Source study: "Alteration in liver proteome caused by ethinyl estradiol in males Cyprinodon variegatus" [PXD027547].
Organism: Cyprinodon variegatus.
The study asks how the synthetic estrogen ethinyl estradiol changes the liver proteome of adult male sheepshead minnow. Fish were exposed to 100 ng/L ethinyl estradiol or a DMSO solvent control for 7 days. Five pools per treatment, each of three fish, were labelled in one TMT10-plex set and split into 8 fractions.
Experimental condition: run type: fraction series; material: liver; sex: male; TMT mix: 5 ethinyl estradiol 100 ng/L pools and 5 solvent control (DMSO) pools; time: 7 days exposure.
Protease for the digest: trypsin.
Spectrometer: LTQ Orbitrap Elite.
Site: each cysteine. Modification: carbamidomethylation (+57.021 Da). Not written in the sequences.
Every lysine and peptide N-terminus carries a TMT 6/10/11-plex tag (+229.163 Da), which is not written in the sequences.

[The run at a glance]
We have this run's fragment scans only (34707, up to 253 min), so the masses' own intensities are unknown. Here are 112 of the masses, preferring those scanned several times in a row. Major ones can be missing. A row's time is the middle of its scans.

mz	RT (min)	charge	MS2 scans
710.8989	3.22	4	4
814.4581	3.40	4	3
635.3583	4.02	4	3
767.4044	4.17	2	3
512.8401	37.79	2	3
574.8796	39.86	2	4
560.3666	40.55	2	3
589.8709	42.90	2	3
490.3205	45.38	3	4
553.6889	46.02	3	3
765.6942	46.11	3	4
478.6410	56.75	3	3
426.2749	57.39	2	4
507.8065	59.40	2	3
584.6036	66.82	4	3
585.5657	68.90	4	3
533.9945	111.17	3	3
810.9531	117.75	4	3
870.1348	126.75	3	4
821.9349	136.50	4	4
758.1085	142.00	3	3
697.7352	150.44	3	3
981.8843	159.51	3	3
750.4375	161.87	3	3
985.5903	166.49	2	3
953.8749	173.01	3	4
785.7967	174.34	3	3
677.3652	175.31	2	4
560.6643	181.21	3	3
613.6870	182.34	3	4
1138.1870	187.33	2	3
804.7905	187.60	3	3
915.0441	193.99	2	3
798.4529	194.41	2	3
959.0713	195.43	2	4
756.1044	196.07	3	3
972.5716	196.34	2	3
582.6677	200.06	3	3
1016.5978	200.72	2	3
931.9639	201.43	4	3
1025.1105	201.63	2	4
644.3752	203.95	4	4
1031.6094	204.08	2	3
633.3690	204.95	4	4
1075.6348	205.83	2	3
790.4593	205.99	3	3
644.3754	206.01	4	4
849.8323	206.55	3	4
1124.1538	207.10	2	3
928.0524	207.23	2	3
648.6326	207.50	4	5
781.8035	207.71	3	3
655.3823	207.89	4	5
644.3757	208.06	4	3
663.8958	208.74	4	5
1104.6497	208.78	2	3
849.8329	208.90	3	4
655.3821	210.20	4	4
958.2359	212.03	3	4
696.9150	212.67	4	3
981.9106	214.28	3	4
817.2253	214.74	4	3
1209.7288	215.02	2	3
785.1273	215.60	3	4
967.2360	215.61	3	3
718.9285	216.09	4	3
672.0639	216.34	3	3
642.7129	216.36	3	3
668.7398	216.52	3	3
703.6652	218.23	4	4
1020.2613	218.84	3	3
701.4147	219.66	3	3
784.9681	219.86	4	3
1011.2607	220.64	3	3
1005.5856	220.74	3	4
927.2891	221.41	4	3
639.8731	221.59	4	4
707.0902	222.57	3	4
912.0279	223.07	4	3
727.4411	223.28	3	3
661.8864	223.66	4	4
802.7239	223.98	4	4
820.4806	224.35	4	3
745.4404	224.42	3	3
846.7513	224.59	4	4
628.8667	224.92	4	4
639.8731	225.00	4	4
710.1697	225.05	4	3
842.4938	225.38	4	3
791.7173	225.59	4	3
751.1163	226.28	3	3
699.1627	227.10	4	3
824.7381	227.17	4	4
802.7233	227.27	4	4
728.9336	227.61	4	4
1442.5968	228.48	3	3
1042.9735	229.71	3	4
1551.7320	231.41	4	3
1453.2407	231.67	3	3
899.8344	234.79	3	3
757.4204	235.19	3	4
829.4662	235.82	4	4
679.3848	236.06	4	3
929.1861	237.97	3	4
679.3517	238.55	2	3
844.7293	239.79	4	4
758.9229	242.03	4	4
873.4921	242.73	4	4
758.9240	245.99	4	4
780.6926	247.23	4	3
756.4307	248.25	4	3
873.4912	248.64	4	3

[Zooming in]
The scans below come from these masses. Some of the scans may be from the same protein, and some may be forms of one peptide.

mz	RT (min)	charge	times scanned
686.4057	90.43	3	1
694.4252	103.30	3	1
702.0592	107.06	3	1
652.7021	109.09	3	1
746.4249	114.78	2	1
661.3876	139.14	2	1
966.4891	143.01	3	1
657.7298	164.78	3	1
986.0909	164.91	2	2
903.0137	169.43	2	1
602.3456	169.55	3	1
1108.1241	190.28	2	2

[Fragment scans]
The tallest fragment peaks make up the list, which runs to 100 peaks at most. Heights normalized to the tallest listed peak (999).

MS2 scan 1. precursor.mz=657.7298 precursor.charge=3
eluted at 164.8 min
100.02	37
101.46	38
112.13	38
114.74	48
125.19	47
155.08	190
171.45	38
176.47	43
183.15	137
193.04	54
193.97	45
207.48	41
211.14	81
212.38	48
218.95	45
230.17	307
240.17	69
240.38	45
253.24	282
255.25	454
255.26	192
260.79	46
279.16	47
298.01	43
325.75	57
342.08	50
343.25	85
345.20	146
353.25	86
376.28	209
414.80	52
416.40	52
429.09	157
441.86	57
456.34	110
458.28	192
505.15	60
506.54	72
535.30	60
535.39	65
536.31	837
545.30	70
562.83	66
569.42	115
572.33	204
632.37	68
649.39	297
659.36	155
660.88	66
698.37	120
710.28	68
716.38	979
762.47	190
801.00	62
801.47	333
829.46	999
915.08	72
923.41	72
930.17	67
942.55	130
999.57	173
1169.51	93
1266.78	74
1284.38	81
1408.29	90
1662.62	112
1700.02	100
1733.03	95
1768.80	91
Potential peptides:
#1 DINSGLIGPLLICK [very high]
Protein: ferroxidase (A0A3Q2CWC1)
Annotated peaks:
829.46,b(6)
716.38,b(5)
536.31,y(2)
801.47,a(6)
230.17,whole tag
649.39,y(3)
376.28,y(1)
572.33,b(3)
458.28,b(2)
762.47,y(4)
155.08,int(GP)
999.57,b(8)
659.36,b(4)
345.20,b(1)
183.15,int(PL-28)
942.55,b(7)
698.37,b(5)-18
211.14,int(PL)

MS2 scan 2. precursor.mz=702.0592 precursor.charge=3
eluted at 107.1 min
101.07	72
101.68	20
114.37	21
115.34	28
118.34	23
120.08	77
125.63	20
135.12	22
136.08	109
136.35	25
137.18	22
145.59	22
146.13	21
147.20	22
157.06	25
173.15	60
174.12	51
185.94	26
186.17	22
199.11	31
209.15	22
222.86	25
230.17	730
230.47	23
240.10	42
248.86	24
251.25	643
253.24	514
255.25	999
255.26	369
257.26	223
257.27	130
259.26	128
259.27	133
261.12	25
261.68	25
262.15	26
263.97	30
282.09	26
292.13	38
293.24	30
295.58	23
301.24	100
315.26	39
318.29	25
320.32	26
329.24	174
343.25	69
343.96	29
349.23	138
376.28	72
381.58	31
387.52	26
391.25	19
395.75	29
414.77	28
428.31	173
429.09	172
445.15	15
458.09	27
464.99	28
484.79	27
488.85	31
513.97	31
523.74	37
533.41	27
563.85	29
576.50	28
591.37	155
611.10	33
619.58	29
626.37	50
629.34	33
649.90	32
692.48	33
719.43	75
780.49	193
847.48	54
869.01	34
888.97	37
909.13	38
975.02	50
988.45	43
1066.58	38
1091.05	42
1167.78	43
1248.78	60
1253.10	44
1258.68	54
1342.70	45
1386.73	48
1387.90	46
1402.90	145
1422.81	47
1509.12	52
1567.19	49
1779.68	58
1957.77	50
Potential peptides:
#1 VVYQQFTNDKFTR [low]
Protein: ferroxidase (A0A3Q2CWC1), if the peptide is right
Annotated peaks:
230.17,whole tag
780.49,y(4)
329.24,b(1)
428.31,b(2)
591.37,b(3)
136.08,Imm-Y
301.24,a(1)
120.08,Imm-F
719.43,b(4)
101.07,Imm-Q
847.48,b(5)
629.34,y(8)^2+

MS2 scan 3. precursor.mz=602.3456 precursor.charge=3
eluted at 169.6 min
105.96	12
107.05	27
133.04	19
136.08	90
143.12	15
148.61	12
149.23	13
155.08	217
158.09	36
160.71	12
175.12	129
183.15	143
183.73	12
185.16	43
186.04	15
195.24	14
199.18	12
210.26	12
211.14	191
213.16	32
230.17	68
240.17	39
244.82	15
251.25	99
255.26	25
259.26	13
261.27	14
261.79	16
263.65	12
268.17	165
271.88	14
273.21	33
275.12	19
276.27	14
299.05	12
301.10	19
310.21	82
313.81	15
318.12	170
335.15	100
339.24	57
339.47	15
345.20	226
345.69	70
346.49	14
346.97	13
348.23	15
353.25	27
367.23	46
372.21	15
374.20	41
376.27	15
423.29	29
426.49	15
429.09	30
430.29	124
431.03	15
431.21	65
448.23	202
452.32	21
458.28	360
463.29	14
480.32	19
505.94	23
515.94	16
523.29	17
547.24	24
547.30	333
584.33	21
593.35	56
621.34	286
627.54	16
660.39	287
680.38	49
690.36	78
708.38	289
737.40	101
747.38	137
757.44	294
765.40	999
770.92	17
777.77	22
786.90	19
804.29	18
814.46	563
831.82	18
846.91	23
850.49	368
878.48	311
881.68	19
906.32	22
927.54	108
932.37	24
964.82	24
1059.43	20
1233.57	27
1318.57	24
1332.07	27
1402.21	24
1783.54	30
Potential peptides:
#1 DLYSGLIGPLVICR [very high]
Protein: ferroxidase (A0A3Q2CWC1)
Annotated peaks:
765.40,b(5)
814.46,y(7)
850.49,a(6)
458.28,b(2)
547.30,y(4)
878.48,b(6)
757.44,y(6)
708.38,b(4)
660.39,y(5)
621.34,b(3)
345.20,b(1)
155.08,int(GP)
448.23,y(3)
211.14,int(PL)
318.12,y(2)-17
268.17,int(IGP)
183.15,int(PL-28)
747.38,b(5)-18
175.12,y(1)
430.29,a(2)
927.54,y(8)
737.40,a(5)
335.15,y(2)
136.08,Imm-Y
310.21,int(PLV)
690.36,b(4)-18
230.17,whole tag
431.21,y(3)-17
593.35,a(3)
680.38,a(4)
367.23,int(GPLV)
185.16,int(LV-28)
158.09,y(1)-17
213.16,int(LV)
423.29,int(PLVI)
584.33,y(11)-17^2+
133.04,Imm-C(cam)

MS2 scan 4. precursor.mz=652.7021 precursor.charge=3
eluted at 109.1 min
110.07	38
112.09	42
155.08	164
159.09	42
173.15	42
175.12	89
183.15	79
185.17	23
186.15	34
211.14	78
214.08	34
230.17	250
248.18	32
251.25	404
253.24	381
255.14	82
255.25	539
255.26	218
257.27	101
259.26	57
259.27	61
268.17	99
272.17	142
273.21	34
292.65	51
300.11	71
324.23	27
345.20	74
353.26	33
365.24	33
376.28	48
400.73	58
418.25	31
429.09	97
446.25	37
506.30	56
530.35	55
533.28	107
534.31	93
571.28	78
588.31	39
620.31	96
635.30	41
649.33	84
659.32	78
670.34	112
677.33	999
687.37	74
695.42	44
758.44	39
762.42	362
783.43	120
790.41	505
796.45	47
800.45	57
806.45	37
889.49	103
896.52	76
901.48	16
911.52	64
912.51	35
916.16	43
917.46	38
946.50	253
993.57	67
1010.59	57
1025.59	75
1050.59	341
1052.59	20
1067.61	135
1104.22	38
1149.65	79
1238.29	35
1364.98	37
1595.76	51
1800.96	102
Potential peptides:
#1 DTSSGLVGPLLVCRPR [very high]
Protein: ferroxidase (A0A3Q2CWC1)
Annotated peaks:
677.33,b(5)
790.41,b(6)
762.42,a(6)
1050.59,y(9)-17
946.50,b(8)
230.17,whole tag
155.08,int(GP)
272.17,y(2)
1067.61,y(9)
783.43,y(6)-17
670.34,y(5)-17
533.28,b(3)
889.49,b(7)
268.17,int(GPL)
620.31,b(4)
534.31,y(9)^2+
175.12,y(1)
649.33,a(5)
255.14,y(2)-17
183.15,int(PL-28)
1149.65,y(10)-17
211.14,int(PL)
571.28,y(4)-17
659.32,b(5)-18
896.52,y(7)-17
687.37,y(5)
345.20,b(1)
993.57,y(8)-17
400.73,y(6)^2+
800.45,y(6)
1010.59,y(8)
112.09,Imm-R-17
588.31,y(4)
806.45,y(15)^2+
446.25,b(2)
418.25,a(2)
324.23,int(PLL)

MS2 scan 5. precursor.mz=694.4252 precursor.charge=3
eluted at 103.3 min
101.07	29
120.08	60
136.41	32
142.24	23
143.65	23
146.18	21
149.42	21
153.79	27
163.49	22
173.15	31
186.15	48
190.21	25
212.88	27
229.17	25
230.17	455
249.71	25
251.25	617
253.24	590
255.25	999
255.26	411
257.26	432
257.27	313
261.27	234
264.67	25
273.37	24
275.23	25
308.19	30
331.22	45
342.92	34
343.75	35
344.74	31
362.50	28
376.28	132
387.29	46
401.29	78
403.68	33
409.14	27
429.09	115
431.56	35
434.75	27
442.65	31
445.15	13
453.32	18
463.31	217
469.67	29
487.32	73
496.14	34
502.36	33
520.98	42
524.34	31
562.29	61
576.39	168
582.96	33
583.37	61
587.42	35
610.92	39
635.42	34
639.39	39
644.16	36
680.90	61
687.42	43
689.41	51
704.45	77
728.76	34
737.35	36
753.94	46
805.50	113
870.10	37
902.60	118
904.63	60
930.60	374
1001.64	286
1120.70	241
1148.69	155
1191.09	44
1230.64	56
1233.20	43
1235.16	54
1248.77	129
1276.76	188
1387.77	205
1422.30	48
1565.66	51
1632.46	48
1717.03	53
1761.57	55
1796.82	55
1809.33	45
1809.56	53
Potential peptides:
#1 TKIEAFQTQISK [very high]
Protein: Proteasome activator complex subunit 1 (A0A3Q2CAW6)
Annotated peaks:
230.17,whole tag
930.60,b(4)
1001.64,b(5)
463.31,y(2)
1276.76,b(7)
576.39,y(3)
376.28,y(1)
1248.77,a(7)
902.60,a(4)
805.50,y(5)
401.29,b(3)^2+
704.45,y(4)
680.90,b(8)-17^2+
120.08,Imm-F
689.41,b(8)^2+
331.22,b(1)
687.42,y(4)-17
344.74,b(2)^2+
101.07,Imm-Q

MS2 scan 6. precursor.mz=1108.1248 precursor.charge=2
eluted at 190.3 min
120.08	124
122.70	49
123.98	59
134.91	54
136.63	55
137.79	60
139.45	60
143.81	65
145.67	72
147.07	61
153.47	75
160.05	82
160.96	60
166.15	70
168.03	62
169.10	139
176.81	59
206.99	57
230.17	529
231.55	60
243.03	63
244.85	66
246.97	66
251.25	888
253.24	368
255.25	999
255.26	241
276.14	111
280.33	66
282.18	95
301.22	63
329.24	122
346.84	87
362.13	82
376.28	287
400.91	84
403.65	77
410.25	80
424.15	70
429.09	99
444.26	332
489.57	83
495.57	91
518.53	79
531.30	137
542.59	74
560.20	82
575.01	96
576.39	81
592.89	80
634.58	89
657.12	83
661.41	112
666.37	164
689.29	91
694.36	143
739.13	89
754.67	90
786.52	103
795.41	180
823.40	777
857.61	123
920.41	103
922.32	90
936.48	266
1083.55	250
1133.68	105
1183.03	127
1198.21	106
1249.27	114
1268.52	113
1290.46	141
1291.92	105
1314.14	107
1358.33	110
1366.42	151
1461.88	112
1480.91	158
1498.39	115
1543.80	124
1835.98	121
Potential peptides:
#1 VDSYELFPAIFQTVK [very high]
Protein: ferroxidase (A0A3Q2CWC1)
Annotated peaks:
823.40,b(5)
230.17,whole tag
444.26,b(2)
376.28,y(1)
936.48,b(6)
1083.55,b(7)
795.41,a(5)
666.37,a(4)
694.36,b(4)
531.30,b(3)
120.08,Imm-F
329.24,b(1)
282.18,int(PAI)
576.39,y(3)

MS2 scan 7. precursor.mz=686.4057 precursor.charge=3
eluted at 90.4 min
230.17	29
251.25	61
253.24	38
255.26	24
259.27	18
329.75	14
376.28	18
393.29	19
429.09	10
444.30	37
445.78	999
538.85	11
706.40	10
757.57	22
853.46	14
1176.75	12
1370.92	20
Potential peptides:
#1 KVVYQQFTNDK [high]
Protein: ferroxidase (A0A3Q2CWC1)
Annotated peaks:
230.17,whole tag
757.57,a(3)
393.29,b(3)^2+
376.28,y(1)
853.46,y(5)
538.85,b(5)^2+
706.40,y(4)

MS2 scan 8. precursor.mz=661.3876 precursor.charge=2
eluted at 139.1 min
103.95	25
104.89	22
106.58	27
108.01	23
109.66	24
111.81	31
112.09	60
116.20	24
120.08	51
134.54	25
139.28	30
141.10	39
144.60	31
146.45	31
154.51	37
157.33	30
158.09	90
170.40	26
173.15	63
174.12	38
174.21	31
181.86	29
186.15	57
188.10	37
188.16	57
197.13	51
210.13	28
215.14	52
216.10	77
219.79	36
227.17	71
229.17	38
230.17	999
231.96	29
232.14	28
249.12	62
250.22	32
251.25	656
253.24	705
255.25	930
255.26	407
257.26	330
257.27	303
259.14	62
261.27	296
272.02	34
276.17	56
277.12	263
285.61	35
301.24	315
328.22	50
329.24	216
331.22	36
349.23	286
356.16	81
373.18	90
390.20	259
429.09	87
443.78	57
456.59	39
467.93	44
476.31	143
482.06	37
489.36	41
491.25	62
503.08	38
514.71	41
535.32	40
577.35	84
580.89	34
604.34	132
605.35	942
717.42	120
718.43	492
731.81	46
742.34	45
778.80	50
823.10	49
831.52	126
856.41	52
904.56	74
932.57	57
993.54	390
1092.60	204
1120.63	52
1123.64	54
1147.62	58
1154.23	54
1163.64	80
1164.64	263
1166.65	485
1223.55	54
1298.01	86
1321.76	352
Potential peptides:
#1 VFELLTNTR [very high]
Protein: Proteasome activator complex subunit 1 (A0A3Q2CAW6)
Annotated peaks:
230.17,whole tag
605.35,b(3)
718.43,b(4)
993.54,y(8)
1321.76,prec
301.24,a(1)
390.20,y(3)
329.24,b(1)
476.31,b(2)
604.34,y(5)
831.52,b(5)
717.42,y(6)
373.18,y(3)-17
158.09,y(1)-17
577.35,a(3)
491.25,y(4)
259.14,y(2)-17
112.09,Imm-R-17
932.57,b(6)
276.17,y(2)
120.08,Imm-F
328.22,int(LLT)

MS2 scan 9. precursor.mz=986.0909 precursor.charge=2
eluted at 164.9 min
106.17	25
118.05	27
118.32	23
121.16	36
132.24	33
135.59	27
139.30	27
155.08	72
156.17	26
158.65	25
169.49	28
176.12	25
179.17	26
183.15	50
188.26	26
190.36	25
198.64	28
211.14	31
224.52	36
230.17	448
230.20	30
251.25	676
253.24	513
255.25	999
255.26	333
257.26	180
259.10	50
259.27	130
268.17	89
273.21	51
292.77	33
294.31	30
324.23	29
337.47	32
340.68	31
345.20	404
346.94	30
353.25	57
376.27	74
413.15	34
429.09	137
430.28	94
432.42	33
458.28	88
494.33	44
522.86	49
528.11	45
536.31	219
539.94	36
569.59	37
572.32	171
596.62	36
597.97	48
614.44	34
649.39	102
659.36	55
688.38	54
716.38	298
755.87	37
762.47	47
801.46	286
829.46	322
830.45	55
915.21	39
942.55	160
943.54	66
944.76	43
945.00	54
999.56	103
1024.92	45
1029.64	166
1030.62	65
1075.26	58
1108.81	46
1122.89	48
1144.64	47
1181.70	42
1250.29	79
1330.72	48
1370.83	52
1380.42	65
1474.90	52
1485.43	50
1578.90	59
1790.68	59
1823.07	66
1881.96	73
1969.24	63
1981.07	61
Same neutral mass as scan 1, at another charge and at about the same time. Shared peaks include scan 1's b(5), b(6), b(7), b(8), y(1), y(2), y(3) and y(4).
Potential peptides:
#1 DINSGLIGPLLICK [very high]
Protein: ferroxidase (A0A3Q2CWC1)
Annotated peaks:
230.17,whole tag
345.20,b(1)
829.46,b(6)
716.38,b(5)
801.46,a(6)
536.31,y(2)
572.32,b(3)
1029.64,y(7)
942.55,b(7)
999.56,b(8)
649.39,y(3)
430.28,a(2)
268.17,int(IGP)
458.28,b(2)
376.27,y(1)
659.36,b(4)
688.38,a(5)
259.10,int(NSG)
762.47,y(4)
324.23,int(PLL)

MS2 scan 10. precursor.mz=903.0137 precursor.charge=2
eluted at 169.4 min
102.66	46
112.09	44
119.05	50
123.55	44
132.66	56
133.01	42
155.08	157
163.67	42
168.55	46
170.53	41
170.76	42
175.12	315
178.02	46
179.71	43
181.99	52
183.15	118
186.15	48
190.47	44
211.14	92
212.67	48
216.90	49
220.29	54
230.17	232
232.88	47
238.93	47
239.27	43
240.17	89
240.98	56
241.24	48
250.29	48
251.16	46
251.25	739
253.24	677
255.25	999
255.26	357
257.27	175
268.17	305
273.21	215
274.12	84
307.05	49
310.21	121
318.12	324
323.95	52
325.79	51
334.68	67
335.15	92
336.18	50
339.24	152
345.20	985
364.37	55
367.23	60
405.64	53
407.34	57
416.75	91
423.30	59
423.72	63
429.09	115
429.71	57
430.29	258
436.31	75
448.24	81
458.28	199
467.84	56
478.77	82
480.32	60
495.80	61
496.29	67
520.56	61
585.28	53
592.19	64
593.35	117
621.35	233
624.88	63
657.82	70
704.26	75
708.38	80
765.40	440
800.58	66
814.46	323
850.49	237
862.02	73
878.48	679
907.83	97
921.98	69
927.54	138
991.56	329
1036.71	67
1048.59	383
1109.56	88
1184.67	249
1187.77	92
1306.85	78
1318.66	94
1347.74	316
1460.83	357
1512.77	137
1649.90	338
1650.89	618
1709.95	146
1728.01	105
Same neutral mass as scan 3, in a different charge state and at about the same time. Recurring here: that scan's b(4), b(5), b(6), y(1), y(2), y(3), y(7) and y(8).
Potential peptides:
#1 DLYSGLIGPLVICR [very high]
Protein: ferroxidase (A0A3Q2CWC1)
Annotated peaks:
345.20,b(1)
878.48,b(6)
765.40,b(5)
1048.59,b(8)
1460.83,y(13)
991.56,b(7)
318.12,y(2)-17
814.46,y(7)
1347.74,y(12)
175.12,y(1)
268.17,int(IGP)
430.29,a(2)
1184.67,y(11)
850.49,a(6)
621.35,b(3)
230.17,whole tag
458.28,b(2)
927.54,y(8)
310.21,int(PLV)
593.35,a(3)
335.15,y(2)
448.24,y(3)
708.38,b(4)
367.23,int(GPLV)
423.30,int(PLVI)
112.09,Imm-R-17

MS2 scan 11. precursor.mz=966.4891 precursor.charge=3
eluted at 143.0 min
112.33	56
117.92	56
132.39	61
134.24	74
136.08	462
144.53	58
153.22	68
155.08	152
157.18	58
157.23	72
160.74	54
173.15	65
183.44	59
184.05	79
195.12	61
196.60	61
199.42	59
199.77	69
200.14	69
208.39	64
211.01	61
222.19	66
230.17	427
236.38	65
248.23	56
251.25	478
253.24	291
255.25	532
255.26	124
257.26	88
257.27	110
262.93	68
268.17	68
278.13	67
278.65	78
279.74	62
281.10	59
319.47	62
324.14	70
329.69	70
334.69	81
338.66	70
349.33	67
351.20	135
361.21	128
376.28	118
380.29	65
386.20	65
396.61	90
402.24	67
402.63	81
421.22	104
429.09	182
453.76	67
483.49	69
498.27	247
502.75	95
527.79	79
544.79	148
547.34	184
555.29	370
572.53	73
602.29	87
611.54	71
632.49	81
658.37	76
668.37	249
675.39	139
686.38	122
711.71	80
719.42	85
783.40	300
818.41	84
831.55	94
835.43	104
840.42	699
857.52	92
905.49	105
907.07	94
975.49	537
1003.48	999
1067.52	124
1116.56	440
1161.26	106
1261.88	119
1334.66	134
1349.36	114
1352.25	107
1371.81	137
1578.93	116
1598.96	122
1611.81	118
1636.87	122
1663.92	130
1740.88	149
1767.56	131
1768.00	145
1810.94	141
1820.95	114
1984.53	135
Potential peptides:
#1 MHGIN[Deamidated]GYLYGNLPGLTMCQGNK [very high]
Protein: ferroxidase (A0A3Q2CWC1)
Annotated peaks:
1003.48,b(7)
840.42,b(6)
975.49,a(7)
136.08,Imm-Y
1116.56,b(8)
230.17,whole tag
555.29,b(3)
783.40,b(5)
668.37,b(4)
498.27,b(2)
547.34,y(3)
675.39,y(4)
1334.66,y(10)
361.21,b(1)
1067.52,y(7)
376.28,y(1)
835.43,y(5)
818.41,y(5)-17
334.69,b(4)^2+
658.37,y(4)-17
329.69,y(4)-17^2+
268.17,int(LPG)

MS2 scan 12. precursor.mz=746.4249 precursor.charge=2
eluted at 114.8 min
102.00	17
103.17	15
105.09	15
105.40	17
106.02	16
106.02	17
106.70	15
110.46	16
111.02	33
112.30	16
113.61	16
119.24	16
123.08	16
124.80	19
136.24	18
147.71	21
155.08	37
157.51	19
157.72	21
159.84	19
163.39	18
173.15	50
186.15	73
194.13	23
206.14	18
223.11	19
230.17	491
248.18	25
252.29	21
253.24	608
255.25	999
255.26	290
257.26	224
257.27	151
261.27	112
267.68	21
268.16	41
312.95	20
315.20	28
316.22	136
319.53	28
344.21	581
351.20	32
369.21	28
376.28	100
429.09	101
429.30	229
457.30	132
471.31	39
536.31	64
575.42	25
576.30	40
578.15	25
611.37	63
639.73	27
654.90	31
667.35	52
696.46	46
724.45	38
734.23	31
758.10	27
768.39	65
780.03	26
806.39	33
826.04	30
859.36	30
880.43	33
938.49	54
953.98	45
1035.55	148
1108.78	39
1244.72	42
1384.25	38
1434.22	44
Potential peptides:
#1 NLPGLTMCK [very high]
Protein: ferroxidase (A0A3Q2CWC1)
Annotated peaks:
344.21,b(1)
230.17,whole tag
429.30,a(2)
1035.55,y(7)
316.22,a(1)
457.30,b(2)
376.28,y(1)
768.39,y(4)
536.31,y(2)
611.37,b(4)
938.49,y(6)
667.35,y(3)
696.46,a(5)
268.16,int(LPG)
724.45,b(5)
369.21,int(PGLT)

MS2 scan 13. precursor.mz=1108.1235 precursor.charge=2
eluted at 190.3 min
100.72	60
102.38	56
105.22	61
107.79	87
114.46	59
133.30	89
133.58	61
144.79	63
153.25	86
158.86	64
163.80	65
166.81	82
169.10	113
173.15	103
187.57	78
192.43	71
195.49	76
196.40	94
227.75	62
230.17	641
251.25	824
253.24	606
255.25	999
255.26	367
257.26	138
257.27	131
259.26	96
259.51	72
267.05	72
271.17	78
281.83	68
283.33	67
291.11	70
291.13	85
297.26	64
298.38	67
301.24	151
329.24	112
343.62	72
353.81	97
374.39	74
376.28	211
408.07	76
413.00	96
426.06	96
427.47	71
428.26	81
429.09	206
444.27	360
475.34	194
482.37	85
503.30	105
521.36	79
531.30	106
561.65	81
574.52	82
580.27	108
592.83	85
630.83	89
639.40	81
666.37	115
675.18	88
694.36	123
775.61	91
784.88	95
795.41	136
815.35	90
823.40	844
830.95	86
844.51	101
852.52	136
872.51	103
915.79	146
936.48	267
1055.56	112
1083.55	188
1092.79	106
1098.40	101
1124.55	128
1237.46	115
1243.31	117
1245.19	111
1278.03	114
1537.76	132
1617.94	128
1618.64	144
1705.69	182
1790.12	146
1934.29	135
Same precursor as scan 6 and at about the same time. The peaks in common include scan 6's b(1), b(2), b(3), b(4), b(5), b(6), b(7) and y(1).
Potential peptides:
#1 VDSYELFPAIFQTVK [very high]
Protein: ferroxidase (A0A3Q2CWC1)
Annotated peaks:
823.40,b(5)
230.17,whole tag
444.27,b(2)
936.48,b(6)
376.28,y(1)
475.34,y(2)
1083.55,b(7)
301.24,a(1)
795.41,a(5)
694.36,b(4)
666.37,a(4)
329.24,b(1)
1055.56,a(7)
531.30,b(3)
503.30,a(3)

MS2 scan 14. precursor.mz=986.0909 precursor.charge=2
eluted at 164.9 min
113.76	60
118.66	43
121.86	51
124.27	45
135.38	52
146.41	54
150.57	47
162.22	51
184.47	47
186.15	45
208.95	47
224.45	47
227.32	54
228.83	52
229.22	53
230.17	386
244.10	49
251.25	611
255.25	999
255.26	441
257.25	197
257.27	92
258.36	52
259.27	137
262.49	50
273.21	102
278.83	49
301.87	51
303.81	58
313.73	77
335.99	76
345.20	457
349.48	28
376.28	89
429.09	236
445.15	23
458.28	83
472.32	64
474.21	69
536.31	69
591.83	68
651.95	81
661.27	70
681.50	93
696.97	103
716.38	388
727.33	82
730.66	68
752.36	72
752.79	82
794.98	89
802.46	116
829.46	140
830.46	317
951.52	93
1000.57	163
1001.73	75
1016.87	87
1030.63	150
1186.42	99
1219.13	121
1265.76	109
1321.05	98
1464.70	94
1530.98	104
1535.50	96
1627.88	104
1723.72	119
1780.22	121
Same precursor as scan 9 and at about the same time. The peaks in common include that scan's b(1), b(2), b(5), b(6), y(1) and y(2).
Potential peptides:
#1 DINSGLIGPLLICK [high]
Protein: ferroxidase (A0A3Q2CWC1)
Annotated peaks:
345.20,b(1)
716.38,b(5)
230.17,whole tag
829.46,b(6)
376.28,y(1)
458.28,b(2)
536.31,y(2)

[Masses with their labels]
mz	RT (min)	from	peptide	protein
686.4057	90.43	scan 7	KVVYQQFTNDK	ferroxidase (A0A3Q2CWC1)
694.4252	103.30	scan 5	TKIEAFQTQISK	Proteasome activator complex subunit 1 (A0A3Q2CAW6)
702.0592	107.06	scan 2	VVYQQFTNDKFTR (uncertain)	ferroxidase (A0A3Q2CWC1), if the peptide is right
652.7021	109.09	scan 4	DTSSGLVGPLLVCRPR	ferroxidase (A0A3Q2CWC1)
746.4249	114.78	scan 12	NLPGLTMCK	ferroxidase (A0A3Q2CWC1)
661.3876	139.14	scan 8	VFELLTNTR	Proteasome activator complex subunit 1 (A0A3Q2CAW6)
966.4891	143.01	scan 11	MHGIN[Deamidated]GYLYGNLPGLTMCQGNK	ferroxidase (A0A3Q2CWC1)
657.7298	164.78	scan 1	DINSGLIGPLLICK	ferroxidase (A0A3Q2CWC1)
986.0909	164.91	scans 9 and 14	DINSGLIGPLLICK	ferroxidase (A0A3Q2CWC1)
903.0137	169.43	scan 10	DLYSGLIGPLVICR	ferroxidase (A0A3Q2CWC1)
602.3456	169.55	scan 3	DLYSGLIGPLVICR	ferroxidase (A0A3Q2CWC1)
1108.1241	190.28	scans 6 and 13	VDSYELFPAIFQTVK	ferroxidase (A0A3Q2CWC1)

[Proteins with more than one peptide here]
- Scans 1, 3, 4, 6, 7, 9, 10, 11, 12, 13 and 14: 7 peptides of ferroxidase (A0A3Q2CWC1). These scans cover residues 190-203, 261-282, 552-567, 633-641, 783-793, 890-903 and 1017-1031 of its 1071 residues. Scan 2 may belong here too.
- Scans 5 and 8: 2 peptides of Proteasome activator complex subunit 1 (A0A3Q2CAW6). These scans cover residues 159-179 of its 252 residues.